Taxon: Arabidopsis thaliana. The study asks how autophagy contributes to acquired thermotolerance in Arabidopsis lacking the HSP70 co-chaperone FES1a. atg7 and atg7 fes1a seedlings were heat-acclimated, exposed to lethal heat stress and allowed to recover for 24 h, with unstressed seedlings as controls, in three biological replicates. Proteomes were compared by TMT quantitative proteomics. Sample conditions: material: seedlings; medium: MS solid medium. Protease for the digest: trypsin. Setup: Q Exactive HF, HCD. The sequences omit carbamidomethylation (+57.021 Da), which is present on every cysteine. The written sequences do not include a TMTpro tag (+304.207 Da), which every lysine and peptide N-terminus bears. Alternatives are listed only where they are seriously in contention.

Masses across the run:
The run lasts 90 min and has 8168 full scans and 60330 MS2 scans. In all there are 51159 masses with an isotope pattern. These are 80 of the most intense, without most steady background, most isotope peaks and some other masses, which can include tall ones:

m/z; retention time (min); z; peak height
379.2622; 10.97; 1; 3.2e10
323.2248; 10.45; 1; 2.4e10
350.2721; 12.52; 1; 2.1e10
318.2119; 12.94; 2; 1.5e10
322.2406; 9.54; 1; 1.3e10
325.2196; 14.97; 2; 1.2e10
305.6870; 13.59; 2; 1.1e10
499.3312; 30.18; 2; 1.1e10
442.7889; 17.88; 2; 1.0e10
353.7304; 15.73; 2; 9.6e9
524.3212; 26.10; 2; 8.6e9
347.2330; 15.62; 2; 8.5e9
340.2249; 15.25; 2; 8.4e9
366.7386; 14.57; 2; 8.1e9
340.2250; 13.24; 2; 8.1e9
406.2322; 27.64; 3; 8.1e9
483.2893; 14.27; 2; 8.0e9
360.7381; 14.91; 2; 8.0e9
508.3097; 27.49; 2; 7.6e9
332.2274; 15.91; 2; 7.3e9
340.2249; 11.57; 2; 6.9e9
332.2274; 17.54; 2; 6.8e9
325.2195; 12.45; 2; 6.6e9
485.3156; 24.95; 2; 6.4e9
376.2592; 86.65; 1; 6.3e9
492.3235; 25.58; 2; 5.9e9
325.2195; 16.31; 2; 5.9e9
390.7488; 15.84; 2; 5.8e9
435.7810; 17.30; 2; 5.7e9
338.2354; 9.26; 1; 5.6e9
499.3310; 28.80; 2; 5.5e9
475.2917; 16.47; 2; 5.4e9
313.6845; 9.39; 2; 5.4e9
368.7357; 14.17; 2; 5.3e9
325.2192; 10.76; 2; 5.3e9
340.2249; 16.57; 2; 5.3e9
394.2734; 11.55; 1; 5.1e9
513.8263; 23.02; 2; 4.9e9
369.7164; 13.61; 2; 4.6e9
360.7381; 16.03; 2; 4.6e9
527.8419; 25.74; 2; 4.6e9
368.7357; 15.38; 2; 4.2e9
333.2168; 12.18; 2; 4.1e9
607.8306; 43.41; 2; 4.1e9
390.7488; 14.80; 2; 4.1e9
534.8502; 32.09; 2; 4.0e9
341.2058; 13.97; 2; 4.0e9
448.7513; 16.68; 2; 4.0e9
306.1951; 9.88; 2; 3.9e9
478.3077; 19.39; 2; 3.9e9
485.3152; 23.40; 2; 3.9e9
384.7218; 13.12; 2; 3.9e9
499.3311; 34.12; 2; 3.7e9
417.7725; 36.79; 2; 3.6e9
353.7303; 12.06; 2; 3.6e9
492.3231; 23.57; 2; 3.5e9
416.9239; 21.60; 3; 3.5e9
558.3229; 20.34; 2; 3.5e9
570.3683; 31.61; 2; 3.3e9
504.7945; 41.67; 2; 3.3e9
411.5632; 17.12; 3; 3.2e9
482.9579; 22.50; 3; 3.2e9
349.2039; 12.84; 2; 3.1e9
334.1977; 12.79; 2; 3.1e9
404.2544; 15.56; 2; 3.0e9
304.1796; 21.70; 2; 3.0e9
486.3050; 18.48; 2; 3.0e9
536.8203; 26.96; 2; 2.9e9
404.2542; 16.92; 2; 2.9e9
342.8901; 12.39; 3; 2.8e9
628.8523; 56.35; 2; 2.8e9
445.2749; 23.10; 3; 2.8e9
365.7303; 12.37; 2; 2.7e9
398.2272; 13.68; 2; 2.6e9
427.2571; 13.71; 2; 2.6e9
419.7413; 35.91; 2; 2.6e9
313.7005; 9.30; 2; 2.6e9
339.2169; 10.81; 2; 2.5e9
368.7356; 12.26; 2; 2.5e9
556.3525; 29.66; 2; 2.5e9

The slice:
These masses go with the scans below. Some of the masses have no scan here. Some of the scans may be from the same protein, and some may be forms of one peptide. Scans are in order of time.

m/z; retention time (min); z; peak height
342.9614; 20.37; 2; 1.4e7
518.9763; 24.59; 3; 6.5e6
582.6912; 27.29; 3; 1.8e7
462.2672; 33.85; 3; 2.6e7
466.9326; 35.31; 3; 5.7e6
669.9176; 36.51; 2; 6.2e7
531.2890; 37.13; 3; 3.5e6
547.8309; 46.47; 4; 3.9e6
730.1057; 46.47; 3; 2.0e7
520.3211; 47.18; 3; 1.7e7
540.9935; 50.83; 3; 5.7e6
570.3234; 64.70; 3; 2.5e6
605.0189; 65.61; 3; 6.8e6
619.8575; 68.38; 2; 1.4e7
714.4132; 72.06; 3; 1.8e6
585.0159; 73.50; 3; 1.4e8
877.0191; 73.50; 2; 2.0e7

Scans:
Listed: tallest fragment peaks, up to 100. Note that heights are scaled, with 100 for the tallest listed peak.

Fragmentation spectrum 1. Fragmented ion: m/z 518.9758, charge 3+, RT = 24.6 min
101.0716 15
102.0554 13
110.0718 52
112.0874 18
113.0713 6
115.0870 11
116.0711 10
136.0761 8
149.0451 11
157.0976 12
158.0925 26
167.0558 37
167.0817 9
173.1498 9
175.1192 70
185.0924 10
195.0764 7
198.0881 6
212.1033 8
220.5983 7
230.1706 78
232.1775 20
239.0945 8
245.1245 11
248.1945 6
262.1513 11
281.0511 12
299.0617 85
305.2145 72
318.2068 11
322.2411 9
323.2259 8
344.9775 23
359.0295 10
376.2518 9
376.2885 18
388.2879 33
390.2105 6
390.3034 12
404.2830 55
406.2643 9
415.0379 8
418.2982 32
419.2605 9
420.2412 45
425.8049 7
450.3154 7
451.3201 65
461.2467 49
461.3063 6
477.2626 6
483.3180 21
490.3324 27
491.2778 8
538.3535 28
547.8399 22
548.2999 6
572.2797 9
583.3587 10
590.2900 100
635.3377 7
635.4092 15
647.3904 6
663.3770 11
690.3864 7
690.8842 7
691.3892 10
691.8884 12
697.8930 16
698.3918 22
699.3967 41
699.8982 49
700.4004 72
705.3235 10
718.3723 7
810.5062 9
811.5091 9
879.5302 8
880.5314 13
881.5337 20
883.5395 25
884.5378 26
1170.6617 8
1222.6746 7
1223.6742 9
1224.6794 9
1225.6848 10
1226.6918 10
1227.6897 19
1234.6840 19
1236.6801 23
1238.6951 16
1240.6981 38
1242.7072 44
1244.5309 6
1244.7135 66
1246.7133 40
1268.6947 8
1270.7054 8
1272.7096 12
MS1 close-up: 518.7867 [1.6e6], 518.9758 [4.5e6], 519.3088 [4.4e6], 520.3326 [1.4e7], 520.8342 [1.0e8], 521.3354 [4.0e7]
Explained peaks:
immonium Q 101.0716
immonium E 102.0554
immonium R-NH3 112.0874
y1-NH3 158.0925
y1 175.1192
y2-NH3 245.1245
y2 262.1513
tag ion 305.2145
y3 390.2105
a1 390.3034
b1 418.2982
b2²⁺ 425.8049
y4 461.2467
b3²⁺ 483.3180
b4²⁺ 547.8399
y5-H2O 572.2797
b5²⁺ 583.3587
y5 590.2900
b6²⁺ 647.3904
y6 705.3235
Top candidate: IKDEAQSR
Confidence: near certain
Not ruled out: none
Protein: 65-kDa microtubule-associated protein 6 (MAP65-6, Q9SIS3)

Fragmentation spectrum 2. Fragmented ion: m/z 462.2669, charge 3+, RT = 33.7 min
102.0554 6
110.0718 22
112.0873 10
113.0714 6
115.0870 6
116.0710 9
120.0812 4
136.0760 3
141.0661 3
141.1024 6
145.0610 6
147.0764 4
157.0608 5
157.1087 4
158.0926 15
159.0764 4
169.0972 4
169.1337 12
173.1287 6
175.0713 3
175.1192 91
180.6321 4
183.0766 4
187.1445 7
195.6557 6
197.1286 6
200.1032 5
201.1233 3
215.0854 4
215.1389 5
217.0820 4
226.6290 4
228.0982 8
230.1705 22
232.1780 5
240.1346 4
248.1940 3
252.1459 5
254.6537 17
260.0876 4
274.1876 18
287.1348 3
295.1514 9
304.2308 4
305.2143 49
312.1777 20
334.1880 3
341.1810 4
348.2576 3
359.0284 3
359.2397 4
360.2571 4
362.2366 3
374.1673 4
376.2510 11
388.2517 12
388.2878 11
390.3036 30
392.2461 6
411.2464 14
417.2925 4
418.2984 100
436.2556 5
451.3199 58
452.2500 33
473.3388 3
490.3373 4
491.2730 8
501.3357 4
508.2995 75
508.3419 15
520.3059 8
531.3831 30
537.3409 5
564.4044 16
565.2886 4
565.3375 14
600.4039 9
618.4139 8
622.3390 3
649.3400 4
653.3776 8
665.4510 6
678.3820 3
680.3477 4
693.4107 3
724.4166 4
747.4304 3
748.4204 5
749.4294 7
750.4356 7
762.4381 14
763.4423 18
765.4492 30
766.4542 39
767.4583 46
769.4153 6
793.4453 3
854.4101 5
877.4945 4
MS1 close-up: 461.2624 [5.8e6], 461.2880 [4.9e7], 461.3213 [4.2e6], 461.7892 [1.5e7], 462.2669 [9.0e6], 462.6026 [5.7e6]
Explained peaks:
immonium H 110.0718
immonium R-NH3 112.0873
y1-H2O 157.1087
y1-NH3 158.0926
y1 175.1192
y4²⁺ 254.6537
int(SGD) 260.0876
y2-NH3 295.1514
tag ion 305.2143
y2 312.1777
int(PVH) 334.1880
a1 390.3036
y3 411.2464
b1 418.2984
y4-NH3 491.2730
y4 508.2995
b2 531.3831
b3-H2O 600.4039
b3 618.4139
y6 680.3477
y8 854.4101
b6 877.4945
Top candidate: IISSGDPVHR
Confidence: near certain
Not ruled out: none
Protein: Homoserine dehydrogenase (AXX17_At5g21030, A0A178U956)

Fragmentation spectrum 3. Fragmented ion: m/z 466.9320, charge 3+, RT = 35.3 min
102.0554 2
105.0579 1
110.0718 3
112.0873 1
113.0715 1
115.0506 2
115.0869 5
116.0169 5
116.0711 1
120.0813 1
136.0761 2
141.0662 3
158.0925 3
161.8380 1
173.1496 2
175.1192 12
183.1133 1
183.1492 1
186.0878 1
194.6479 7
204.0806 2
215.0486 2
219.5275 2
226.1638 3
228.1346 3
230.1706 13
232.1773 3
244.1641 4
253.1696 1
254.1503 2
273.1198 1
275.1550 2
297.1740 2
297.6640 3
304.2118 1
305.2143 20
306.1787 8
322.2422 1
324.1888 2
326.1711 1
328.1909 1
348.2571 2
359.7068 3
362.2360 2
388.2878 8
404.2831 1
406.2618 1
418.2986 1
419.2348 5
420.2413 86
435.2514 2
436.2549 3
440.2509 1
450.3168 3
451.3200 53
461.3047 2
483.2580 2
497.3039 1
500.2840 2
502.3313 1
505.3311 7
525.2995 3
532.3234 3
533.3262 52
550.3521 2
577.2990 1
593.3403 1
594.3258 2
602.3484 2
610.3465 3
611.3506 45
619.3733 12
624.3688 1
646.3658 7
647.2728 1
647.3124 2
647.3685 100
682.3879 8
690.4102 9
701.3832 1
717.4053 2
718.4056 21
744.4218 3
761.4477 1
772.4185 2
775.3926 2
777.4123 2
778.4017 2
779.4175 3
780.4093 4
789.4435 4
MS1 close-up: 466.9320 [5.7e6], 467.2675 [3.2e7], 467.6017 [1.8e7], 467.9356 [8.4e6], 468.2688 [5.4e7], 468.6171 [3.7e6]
Explained peaks:
y1²⁺ 226.1638
int(IN) 228.1346
tag ion 305.2143
y3²⁺ 328.1909
b1 420.2413
y1 451.3200
a2 505.3311
b2 533.3262
a3 619.3733
b3 647.3685
b4 744.4218
Top candidate: DINPM[+15.9949]GK
Confidence: likely
Not ruled out: none
Protein: Glutathione S-transferase T3 (GSTT3, Q9FHE1), if the peptide is right

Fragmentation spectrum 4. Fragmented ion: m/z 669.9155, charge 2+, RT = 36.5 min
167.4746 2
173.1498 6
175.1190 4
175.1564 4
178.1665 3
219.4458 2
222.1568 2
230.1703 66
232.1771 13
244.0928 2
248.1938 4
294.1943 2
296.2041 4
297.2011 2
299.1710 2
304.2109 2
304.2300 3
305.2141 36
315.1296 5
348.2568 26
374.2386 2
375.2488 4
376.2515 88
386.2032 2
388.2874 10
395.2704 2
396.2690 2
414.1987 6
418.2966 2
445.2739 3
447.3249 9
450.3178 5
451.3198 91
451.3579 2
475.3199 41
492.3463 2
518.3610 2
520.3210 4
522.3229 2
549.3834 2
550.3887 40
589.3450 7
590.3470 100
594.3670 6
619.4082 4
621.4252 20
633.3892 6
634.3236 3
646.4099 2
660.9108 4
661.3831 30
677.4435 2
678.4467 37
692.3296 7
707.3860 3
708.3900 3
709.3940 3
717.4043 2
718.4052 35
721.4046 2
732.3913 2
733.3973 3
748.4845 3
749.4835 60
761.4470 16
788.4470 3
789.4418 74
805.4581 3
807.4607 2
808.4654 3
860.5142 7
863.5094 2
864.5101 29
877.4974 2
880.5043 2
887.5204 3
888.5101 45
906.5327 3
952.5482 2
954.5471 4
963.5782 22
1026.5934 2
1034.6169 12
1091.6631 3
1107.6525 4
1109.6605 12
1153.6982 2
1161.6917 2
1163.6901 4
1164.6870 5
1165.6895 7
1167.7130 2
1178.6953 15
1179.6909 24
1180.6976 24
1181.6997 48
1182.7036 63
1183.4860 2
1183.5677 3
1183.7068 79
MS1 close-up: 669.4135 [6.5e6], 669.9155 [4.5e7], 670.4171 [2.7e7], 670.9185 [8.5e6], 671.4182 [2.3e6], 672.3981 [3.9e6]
Explained peaks:
int(DAG) 244.0928
int(AGAV) 299.1710
tag ion 305.2141
int(DAGA) 315.1296
a1 348.2568
y5²⁺ 375.2488
b1 376.2515
a2 447.3249
y1 451.3198
b2 475.3199
y2 550.3887
b3 590.3470
y3 621.4252
a4 633.3892
prec-H2O²⁺ 660.9108
b4 661.3831
y4 678.4467
b5 718.4052
y5 749.4835
a6 761.4470
b6 789.4418
a7 860.5142
y6 864.5101
b7 888.5101
y7 963.5782
Top candidate: AVDAGAVK
Confidence: near certain
Not ruled out: none
Protein: Uncharacterized protein At5g48480 (At5g48480, Q9LV66)

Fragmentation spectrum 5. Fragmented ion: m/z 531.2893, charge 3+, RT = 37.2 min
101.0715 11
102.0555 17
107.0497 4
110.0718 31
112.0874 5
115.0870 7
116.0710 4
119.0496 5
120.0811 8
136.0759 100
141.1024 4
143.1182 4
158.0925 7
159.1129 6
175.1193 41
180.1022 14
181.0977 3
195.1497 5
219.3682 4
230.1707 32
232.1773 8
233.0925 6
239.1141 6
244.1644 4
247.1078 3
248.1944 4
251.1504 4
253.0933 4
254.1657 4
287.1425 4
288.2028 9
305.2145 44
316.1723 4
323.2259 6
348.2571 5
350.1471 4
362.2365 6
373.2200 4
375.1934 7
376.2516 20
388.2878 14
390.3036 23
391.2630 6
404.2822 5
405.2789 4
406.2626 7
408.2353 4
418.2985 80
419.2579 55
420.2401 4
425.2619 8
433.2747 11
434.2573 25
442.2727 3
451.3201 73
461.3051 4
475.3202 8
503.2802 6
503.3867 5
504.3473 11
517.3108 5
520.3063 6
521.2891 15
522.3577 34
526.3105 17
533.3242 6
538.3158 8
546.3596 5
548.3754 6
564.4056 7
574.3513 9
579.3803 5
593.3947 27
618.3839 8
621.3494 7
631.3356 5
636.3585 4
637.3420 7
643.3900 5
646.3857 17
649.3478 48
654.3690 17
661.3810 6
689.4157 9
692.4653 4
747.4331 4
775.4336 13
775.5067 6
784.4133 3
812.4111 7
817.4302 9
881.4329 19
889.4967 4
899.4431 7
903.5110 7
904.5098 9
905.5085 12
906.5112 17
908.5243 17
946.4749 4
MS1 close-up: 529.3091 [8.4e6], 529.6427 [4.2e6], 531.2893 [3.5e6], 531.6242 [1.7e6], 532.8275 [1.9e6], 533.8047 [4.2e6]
Explained peaks:
immonium Q 101.0715
immonium E 102.0555
immonium H 110.0718
immonium R-NH3 112.0874
immonium Y 136.0759
y1-NH3 158.0925
y1 175.1193
y2 288.2028
tag ion 305.2145
a1 391.2630
y3-NH3 408.2353
b1 419.2579
y3 425.2619
a2 504.3473
y4 526.3105
a3 618.3839
y5-H2O 636.3585
y5-NH3 637.3420
b3 646.3857
y5 654.3690
a4 747.4331
b4 775.4336
y6 817.4302
y7 946.4749
Top candidate: NLNEYQTHLR
Confidence: near certain
Not ruled out: none
Protein: 65-kDa microtubule-associated protein 6 (MAP65-6, Q9SIS3)

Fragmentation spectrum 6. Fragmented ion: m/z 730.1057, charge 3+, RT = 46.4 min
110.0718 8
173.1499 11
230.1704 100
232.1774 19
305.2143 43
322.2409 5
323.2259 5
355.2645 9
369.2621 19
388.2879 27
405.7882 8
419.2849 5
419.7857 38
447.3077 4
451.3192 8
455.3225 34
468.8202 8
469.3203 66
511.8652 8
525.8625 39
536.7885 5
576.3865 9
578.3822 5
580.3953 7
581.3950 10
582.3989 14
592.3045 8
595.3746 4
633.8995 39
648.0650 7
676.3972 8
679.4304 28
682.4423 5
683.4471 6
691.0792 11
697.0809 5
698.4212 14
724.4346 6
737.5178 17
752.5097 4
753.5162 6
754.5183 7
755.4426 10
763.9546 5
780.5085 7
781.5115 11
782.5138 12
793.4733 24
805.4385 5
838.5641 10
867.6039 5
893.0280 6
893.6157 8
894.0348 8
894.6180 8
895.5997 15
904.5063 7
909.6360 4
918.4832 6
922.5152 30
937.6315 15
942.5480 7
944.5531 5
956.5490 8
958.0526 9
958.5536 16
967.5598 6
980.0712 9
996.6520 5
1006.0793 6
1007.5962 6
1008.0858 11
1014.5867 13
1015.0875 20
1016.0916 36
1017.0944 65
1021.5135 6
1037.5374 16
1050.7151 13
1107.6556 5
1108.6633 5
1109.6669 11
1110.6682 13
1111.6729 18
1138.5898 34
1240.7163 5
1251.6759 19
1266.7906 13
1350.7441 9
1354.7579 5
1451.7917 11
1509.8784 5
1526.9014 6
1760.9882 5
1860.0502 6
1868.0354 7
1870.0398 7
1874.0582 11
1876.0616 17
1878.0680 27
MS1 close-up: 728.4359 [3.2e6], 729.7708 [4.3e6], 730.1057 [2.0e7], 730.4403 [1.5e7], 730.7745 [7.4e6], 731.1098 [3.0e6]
Explained peaks:
tag ion 305.2143
b1²⁺ 369.2621
b2²⁺ 419.7857
b3²⁺ 469.3203
b4²⁺ 525.8625
b5²⁺ 576.3865
b6²⁺ 633.8995
int(ENK) 676.3972
y3 679.4304
b7²⁺ 698.4212
prec-NH3³⁺ 724.4346
b1 737.5178
b8²⁺ 755.4426
y4 793.4733
int(ENKE) 805.4385
b2 838.5641
y5-H2O 904.5063
a3 909.6360
y5 922.5152
b3 937.6315
y6 1037.5374
b4 1050.7151
y7 1138.5898
y8 1251.6759
b6 1266.7906
y9 1350.7441
y10 1451.7917
b8 1509.8784
Top candidate: KTVITDENKEV
Confidence: near certain
Not ruled out: none
Protein: Uncharacterized protein At5g48480 (At5g48480, Q9LV66)

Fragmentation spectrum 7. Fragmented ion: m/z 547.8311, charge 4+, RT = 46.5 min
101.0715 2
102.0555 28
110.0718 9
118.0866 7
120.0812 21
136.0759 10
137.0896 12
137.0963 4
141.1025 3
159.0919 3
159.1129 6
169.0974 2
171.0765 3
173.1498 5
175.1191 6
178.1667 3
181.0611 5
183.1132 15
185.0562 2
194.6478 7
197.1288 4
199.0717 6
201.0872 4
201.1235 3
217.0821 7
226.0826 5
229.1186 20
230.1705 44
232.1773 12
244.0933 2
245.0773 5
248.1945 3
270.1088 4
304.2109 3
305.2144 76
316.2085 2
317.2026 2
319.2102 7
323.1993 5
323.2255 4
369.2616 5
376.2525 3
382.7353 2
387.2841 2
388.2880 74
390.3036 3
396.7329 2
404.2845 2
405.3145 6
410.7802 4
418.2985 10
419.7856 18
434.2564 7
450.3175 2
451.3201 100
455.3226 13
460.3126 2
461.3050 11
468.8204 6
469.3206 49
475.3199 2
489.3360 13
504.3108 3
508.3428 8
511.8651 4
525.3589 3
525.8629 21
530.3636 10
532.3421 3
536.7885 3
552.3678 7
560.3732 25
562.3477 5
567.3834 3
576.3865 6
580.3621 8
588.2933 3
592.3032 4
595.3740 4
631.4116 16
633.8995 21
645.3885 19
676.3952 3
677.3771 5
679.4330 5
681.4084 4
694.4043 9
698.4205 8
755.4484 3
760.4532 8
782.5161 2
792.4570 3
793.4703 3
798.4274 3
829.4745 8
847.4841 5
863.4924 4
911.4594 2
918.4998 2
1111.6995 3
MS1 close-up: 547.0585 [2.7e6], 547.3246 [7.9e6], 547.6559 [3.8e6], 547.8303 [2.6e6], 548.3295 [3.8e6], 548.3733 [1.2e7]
Same neutral mass as scan 6, at another charge and at about the same time. The peaks in common include that scan's b3²⁺, b4²⁺, b5²⁺, b6²⁺, b7²⁺, b8²⁺, y3 and y4.
Explained peaks:
immonium E 102.0555
y1 118.0866
y2-H2O 229.1186
tag ion 305.2144
b1²⁺ 369.2616
b2-H2O²⁺ 410.7802
b2²⁺ 419.7856
b3-H2O²⁺ 460.3126
b3²⁺ 469.3206
b4²⁺ 525.8629
b5-H2O²⁺ 567.3834
b5²⁺ 576.3865
b6²⁺ 633.8995
y3 679.4330
b7²⁺ 698.4205
b8²⁺ 755.4484
y4 793.4703
Top candidate: KTVITDENKEV
Confidence: near certain
Not ruled out: none
Protein: Uncharacterized protein At5g48480 (At5g48480, Q9LV66)

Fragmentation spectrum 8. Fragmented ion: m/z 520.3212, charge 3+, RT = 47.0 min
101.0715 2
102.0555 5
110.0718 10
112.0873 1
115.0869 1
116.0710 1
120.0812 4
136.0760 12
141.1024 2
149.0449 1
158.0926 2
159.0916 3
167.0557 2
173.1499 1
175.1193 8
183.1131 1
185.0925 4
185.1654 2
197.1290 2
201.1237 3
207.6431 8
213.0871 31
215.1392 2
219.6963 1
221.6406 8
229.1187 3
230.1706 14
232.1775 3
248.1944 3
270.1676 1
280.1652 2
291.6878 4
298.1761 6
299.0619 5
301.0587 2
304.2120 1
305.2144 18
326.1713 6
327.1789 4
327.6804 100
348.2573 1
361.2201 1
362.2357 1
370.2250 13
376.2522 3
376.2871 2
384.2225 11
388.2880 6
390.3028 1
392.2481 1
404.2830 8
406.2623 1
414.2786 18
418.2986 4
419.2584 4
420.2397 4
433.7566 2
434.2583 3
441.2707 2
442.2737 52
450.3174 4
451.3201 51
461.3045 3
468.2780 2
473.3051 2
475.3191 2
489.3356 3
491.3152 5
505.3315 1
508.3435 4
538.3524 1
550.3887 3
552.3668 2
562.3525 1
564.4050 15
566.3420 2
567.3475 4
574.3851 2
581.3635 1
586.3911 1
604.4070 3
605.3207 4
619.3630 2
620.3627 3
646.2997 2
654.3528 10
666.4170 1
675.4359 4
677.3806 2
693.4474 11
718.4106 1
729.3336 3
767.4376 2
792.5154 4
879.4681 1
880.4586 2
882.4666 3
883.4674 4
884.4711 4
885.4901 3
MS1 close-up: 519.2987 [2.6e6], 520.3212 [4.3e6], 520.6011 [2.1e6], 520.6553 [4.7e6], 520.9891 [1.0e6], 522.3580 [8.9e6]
Explained peaks:
immonium E 102.0555
immonium H 110.0718
int(PD-CO) 185.0925
int(DI-CO) 201.1237
int(PD) 213.0871
b1²⁺ 221.6406
int(DI) 229.1187
b2²⁺ 270.1676
tag ion 305.2144
int(PDI) 326.1713
b3²⁺ 327.6804
b4²⁺ 384.2225
a1 414.2786
b5²⁺ 433.7566
b1 442.2737
y1 451.3201
y2 564.4050
b3 654.3528
y3-H2O 675.4359
y3 693.4474
b4 767.4376
y4 792.5154
Top candidate: HPDIVEIK
Confidence: near certain
Not ruled out: none
Protein: Mitogen-activated protein kinase 9 (MPK9, Q9LV37) (or a close relative)

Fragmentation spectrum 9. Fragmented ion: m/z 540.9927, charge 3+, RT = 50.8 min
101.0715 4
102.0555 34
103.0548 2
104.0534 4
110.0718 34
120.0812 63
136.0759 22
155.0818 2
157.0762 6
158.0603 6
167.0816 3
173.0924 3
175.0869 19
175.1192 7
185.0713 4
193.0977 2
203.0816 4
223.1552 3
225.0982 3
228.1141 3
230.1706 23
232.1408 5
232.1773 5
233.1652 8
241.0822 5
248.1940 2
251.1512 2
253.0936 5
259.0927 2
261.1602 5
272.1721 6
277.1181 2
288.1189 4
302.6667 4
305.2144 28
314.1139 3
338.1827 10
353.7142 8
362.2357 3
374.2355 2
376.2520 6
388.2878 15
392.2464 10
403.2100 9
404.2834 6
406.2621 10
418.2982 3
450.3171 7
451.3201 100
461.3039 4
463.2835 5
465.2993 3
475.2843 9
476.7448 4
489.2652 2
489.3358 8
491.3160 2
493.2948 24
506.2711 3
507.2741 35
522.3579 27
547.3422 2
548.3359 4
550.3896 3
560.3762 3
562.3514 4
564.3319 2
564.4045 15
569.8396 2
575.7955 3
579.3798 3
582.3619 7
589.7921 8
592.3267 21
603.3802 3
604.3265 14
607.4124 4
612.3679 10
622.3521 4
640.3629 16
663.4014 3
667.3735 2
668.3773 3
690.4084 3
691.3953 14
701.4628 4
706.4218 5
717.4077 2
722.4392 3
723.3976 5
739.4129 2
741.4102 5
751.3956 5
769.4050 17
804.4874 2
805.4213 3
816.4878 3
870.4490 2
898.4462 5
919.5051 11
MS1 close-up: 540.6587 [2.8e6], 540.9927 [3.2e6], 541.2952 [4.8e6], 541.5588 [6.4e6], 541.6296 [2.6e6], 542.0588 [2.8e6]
Explained peaks: none made
Top candidate: not identified

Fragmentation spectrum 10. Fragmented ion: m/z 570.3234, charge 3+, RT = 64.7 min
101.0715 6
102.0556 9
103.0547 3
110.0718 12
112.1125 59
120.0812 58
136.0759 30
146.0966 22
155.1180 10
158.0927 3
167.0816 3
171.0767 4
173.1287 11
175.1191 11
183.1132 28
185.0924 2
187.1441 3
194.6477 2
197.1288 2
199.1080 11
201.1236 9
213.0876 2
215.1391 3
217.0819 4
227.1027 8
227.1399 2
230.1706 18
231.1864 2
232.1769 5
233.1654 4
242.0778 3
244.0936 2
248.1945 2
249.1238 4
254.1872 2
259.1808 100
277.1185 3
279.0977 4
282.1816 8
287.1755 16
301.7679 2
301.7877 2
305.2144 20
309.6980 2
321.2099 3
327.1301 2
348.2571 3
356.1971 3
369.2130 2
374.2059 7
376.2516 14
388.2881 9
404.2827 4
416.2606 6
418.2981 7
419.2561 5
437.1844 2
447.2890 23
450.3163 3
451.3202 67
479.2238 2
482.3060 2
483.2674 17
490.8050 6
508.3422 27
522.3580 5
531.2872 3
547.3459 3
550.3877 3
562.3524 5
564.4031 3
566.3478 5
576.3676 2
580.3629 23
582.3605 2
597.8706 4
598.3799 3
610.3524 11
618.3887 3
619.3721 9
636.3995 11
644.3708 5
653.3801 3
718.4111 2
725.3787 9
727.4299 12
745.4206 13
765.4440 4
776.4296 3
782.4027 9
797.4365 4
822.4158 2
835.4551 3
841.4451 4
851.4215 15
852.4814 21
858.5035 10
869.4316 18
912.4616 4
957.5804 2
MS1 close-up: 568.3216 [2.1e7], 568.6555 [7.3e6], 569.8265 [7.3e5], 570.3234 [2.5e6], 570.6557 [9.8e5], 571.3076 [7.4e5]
Explained peaks:
immonium E 102.0556
immonium F 120.0812
immonium Y 136.0759
tag ion 305.2144
a1 348.2571
b1 376.2516
b2 447.2890
y1 451.3202
y2-H2O 562.3524
y2 580.3629
a3 582.3605
b3 610.3524
b4 725.3787
y3 727.4299
b5 782.4027
b6-H2O 851.4215
b6 869.4316
Top candidate: AAYDGSLFEK
Confidence: very likely
Not ruled out: none
Protein: Probable peroxygenase 4 (PXG4, Q9CAB7)

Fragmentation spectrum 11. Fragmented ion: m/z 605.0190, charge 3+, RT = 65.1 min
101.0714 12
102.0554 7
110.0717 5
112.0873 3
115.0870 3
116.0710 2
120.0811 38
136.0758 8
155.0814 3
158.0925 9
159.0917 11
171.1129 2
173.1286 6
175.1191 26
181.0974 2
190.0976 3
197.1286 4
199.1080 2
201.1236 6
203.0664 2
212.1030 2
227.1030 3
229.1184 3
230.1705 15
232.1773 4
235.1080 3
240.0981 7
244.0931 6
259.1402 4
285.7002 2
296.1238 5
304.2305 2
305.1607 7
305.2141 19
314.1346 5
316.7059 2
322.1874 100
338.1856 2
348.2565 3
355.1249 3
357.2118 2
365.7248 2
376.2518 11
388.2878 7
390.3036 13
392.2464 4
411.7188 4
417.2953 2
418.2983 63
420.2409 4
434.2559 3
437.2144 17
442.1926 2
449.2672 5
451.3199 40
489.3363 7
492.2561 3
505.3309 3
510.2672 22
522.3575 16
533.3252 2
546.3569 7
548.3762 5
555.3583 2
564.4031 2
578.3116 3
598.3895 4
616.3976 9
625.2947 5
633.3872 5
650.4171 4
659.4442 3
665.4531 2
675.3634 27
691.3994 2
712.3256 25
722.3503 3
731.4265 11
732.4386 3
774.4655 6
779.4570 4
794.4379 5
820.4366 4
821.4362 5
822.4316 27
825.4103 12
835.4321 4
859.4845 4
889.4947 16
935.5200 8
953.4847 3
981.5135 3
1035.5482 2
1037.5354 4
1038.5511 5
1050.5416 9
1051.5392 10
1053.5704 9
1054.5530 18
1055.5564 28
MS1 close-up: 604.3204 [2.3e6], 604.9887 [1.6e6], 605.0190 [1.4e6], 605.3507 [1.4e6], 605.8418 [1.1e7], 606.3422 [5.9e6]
Explained peaks:
immonium Q 101.0714
immonium E 102.0554
immonium F 120.0811
tag ion 305.2141
b1 392.2464
b2 449.2672
y1 451.3199
y2-NH3 505.3309
y2 522.3575
y3-NH3 633.3872
y3 650.4171
b4 675.3634
y4 779.4570
a5 794.4379
b5 822.4316
b6 935.5200
Top candidate: SGPEFLVEQAK
Confidence: near certain
Not ruled out: none
Protein: Probable uridine nucleosidase 2 (URH2, Q8LAC4)

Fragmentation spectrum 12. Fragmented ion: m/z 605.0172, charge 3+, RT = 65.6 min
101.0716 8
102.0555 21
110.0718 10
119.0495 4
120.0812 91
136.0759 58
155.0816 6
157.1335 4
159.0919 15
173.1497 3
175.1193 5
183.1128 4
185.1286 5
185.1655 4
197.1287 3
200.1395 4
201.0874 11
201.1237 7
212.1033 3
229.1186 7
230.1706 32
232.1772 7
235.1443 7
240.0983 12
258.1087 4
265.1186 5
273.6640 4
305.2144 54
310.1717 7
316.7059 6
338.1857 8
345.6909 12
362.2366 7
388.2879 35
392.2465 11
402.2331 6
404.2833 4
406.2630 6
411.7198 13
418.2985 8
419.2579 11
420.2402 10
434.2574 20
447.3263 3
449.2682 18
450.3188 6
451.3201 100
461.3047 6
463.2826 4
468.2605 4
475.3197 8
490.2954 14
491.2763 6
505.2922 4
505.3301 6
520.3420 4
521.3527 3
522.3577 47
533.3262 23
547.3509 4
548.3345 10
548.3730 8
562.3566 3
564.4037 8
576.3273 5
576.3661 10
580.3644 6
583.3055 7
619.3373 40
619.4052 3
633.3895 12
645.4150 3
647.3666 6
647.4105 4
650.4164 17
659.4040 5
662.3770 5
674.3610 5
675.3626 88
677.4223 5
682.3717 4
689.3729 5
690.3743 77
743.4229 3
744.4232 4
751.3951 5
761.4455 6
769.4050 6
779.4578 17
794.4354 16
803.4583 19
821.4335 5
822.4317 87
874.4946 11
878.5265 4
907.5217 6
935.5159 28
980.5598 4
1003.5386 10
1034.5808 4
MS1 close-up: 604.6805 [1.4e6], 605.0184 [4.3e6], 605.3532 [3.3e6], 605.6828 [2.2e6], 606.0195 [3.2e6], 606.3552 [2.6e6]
The same precursor as scan 11. Shared peaks include that scan's b2, b4, b5, b6, y1, y2, y3 and y4.
Explained peaks:
immonium Q 101.0716
immonium E 102.0555
immonium F 120.0812
tag ion 305.2144
b1 392.2465
b2 449.2682
y1 451.3201
y2-NH3 505.3301
y2 522.3577
y3-NH3 633.3895
a4 647.3666
y3 650.4164
b4 675.3626
y4-H2O 761.4455
y4 779.4578
a5 794.4354
b5 822.4317
y5 878.5265
a6 907.5217
b6 935.5159
b7 1034.5808
Top candidate: SGPEFLVEQAK
Confidence: near certain
Not ruled out: none
Protein: Probable uridine nucleosidase 2 (URH2, Q8LAC4)

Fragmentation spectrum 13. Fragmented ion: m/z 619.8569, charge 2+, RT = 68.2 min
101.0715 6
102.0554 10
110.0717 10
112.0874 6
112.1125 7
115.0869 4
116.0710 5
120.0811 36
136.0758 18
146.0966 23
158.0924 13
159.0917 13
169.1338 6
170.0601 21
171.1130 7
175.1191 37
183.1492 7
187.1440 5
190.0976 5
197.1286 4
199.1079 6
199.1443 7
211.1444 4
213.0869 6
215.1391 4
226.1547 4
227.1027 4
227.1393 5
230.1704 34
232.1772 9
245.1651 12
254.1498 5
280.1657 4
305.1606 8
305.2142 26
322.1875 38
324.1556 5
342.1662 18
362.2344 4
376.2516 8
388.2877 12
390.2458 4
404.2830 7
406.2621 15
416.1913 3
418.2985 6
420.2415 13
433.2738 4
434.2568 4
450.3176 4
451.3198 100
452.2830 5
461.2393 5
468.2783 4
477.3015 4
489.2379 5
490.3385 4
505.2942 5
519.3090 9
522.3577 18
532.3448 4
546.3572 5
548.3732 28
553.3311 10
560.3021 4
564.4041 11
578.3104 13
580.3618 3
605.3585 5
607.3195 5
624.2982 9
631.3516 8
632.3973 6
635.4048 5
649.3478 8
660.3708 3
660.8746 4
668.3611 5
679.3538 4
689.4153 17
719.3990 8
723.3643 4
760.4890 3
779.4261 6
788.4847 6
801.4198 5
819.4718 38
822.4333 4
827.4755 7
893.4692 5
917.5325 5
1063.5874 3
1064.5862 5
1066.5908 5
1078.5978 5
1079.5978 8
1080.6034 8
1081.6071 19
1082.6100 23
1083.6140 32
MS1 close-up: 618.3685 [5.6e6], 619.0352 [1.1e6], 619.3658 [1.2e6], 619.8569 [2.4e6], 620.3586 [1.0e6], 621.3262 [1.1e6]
Explained peaks:
immonium E 102.0554
immonium R-NH3 112.0874
immonium F 120.0811
y1-NH3 158.0924
y1 175.1191
y2-NH3 305.1606
tag ion 305.2142
y2 322.1875
b1 420.2415
b2 519.3090
y5 607.3195
b3 632.3973
b4 689.4153
a5 760.4890
b5 788.4847
y7 819.4718
b6 917.5325
b7 1064.5862
Top candidate: DVLGVEFR
Confidence: near certain
Not ruled out: none
Protein: Mitochondrial adenine nucleotide transporter ADNT1 (ADNT1, O04619)
Likely interfering peptide: GM[+15.9949]DVVDM[+15.9949]GNPLSVPVGGATLGR/4 at m/z 620.32, with b3 624.2982, y7 631.3516, b4 723.3643, b5 822.4333, y9 827.4755

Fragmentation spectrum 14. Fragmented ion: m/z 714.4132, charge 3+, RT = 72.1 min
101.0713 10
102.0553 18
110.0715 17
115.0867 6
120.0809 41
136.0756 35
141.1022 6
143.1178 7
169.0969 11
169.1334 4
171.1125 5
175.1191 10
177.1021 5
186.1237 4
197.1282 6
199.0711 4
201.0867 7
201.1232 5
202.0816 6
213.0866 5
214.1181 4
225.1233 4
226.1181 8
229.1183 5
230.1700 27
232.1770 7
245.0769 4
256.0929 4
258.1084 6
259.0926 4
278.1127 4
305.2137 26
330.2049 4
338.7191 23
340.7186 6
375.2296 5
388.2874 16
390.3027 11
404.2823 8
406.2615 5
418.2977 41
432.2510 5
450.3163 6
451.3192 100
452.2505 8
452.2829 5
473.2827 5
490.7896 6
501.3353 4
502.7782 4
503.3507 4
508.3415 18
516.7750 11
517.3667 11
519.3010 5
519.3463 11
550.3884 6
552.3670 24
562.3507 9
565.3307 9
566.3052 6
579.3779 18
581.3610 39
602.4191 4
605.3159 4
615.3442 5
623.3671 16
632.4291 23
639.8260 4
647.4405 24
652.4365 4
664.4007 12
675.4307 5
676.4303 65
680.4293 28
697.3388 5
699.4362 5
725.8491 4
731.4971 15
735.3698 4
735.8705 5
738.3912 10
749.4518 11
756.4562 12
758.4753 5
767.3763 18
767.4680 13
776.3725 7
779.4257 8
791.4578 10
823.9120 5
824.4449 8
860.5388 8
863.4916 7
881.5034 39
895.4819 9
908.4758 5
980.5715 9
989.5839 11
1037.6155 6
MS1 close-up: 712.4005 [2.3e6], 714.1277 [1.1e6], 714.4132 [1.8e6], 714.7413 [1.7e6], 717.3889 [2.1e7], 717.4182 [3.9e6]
Explained peaks:
immonium Q 101.0713
immonium E 102.0553
immonium Y 136.0756
int(GAE) 258.1084
tag ion 305.2137
y3-NH3²⁺ 330.2049
y3²⁺ 338.7191
a1 390.3027
b1 418.2977
y1 451.3192
y2-NH3 562.3507
y2 579.3779
b2 581.3610
a3 652.4365
y3 676.4303
b3 680.4293
b4-H2O 749.4518
b4 767.4680
y4 791.4578
b5-H2O 863.4916
b5 881.5034
b6 980.5715
Top candidate: IYVSNVGAELDPQK
Confidence: very likely
Not ruled out: none
Protein: UBP1-associated protein 2A (UBA2A, Q9LES2)

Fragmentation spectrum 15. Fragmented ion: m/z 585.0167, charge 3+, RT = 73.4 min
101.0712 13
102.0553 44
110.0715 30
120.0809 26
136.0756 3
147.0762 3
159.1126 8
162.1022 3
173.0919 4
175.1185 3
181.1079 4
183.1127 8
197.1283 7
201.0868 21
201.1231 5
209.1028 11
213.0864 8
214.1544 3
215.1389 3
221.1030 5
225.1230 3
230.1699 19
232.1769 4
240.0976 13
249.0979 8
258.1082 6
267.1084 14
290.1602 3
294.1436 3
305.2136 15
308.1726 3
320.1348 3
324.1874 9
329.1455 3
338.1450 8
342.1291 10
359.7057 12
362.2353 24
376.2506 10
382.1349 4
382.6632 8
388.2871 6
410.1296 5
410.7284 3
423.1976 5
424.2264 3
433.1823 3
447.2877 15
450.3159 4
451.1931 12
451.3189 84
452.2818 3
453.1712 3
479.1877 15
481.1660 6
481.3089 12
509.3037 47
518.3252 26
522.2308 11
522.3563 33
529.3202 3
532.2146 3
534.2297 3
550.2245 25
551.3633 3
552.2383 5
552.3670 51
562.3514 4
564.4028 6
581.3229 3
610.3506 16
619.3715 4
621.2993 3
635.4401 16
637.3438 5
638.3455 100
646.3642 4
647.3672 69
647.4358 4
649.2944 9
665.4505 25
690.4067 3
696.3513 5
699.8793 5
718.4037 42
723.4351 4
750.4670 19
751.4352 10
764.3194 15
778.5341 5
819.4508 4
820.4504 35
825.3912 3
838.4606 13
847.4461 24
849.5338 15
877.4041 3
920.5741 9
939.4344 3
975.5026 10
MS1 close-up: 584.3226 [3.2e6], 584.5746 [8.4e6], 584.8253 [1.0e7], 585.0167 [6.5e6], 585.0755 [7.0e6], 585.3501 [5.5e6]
Explained peaks:
immonium Q 101.0712
immonium E 102.0553
tag ion 305.2136
int(AEQ) 329.1455
b1 376.2506
b2 447.2877
y1 451.3189
b3 518.3252
y2 552.3670
a4 619.3715
b4 647.3672
y3-H2O 647.4358
y3 665.4505
a5 690.4067
b5 718.4037
y4 778.5341
a6 819.4508
b6 847.4461
b7 975.5026
Top candidate: AAAEAEQLLTK
Confidence: near certain
Not ruled out: none
Protein: Glutathione S-transferase T3 (GSTT3, Q9FHE1) (or a close relative)

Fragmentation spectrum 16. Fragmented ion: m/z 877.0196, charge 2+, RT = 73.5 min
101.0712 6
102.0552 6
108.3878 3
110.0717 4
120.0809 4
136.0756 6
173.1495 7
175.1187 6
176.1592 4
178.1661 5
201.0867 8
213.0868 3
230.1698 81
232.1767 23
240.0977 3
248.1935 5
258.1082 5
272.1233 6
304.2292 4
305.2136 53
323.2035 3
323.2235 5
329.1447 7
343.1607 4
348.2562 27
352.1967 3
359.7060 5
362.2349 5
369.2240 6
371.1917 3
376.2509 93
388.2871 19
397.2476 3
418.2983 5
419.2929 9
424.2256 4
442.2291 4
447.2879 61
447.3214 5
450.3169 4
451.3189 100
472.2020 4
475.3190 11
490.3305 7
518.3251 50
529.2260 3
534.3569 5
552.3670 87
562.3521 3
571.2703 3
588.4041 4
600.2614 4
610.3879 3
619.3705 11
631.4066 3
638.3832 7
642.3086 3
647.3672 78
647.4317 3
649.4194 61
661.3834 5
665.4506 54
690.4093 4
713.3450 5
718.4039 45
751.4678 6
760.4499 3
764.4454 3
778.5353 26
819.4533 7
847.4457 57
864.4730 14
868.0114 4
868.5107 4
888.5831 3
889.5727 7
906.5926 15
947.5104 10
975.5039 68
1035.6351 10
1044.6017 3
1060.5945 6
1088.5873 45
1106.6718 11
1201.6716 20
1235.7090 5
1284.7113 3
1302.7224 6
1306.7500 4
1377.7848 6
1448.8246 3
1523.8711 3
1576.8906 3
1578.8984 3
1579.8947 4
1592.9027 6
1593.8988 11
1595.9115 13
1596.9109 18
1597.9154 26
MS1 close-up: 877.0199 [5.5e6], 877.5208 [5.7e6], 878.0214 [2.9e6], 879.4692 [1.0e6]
Same neutral mass as scan 15, in a different charge state and at about the same time. Recurring here: that scan's b4, b5, b6, b7, y1, y2, y3 and y4.
Explained peaks:
immonium Q 101.0712
immonium E 102.0552
int(AE) 201.0867
int(EQ-H2O) 240.0977
int(EQ) 258.1082
int(AAE) 272.1233
tag ion 305.2136
int(AEQ) 329.1447
int(AAEA) 343.1607
a1 348.2562
int(EQL) 371.1917
b1 376.2509
a2 419.2929
int(AEQL) 442.2291
b2 447.2879
y1 451.3189
a3 490.3305
b3 518.3251
y2-H2O 534.3569
y2 552.3670
a4 619.3705
b4 647.3672
y3 665.4506
a5 690.4093
b5 718.4039
y4 778.5353
a6 819.4533
b6 847.4457
prec-H2O²⁺ 868.0114
prec-NH3²⁺ 868.5107
y5-H2O 888.5831
y5-NH3 889.5727
y5 906.5926
a7 947.5104
b7 975.5039
y6 1035.6351
a8 1060.5945
b8 1088.5873
y7 1106.6718
b9 1201.6716
y8 1235.7090
b10-H2O 1284.7113
b10 1302.7224
y9 1306.7500
y10 1377.7848
Top candidate: AAAEAEQLLTK
Confidence: near certain
Not ruled out: none
Protein: Glutathione S-transferase T3 (GSTT3, Q9FHE1) (or a close relative)

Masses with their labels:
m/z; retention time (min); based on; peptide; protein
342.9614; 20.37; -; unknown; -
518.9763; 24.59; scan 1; IKDEAQSR; MAP65-6
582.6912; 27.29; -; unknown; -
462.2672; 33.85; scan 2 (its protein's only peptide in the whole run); IISSGDPVHR; Homoserine dehydrogenase (A0A178U956) (rests on one peptide)
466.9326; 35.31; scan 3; DINPM[+15.9949]GK (uncertain); GSTT3, if the peptide is right
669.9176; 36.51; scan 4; AVDAGAVK; At5g48480
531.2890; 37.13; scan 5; NLNEYQTHLR; MAP65-6
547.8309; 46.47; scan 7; KTVITDENKEV; At5g48480
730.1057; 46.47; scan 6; KTVITDENKEV; At5g48480
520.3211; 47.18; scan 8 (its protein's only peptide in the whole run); HPDIVEIK; MPK9 (or a close relative) (rests on one peptide)
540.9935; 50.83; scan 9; unknown; -
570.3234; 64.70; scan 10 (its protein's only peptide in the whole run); AAYDGSLFEK; PXG4 (rests on one peptide)
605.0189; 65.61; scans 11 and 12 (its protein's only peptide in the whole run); SGPEFLVEQAK; URH2 (rests on one peptide)
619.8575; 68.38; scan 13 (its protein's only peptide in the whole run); DVLGVEFR; ADNT1 (rests on one peptide)
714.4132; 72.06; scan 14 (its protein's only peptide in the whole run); IYVSNVGAELDPQK; UBA2A (rests on one peptide)
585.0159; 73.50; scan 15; AAAEAEQLLTK; GSTT3 (or a close relative)
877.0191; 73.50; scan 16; AAAEAEQLLTK; GSTT3 (or a close relative)

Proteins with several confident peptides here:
- Scans 1 and 5: 2 peptides of 65-kDa microtubule-associated protein 6 (MAP65-6, Q9SIS3). These scans cover residues 169-178 and 380-387 of its 608 residues.
- Scans 4, 6 and 7: 2 peptides of Uncharacterized protein At5g48480 (At5g48480, Q9LV66). These scans cover residues 119-126 and 156-166 of its 166 residues.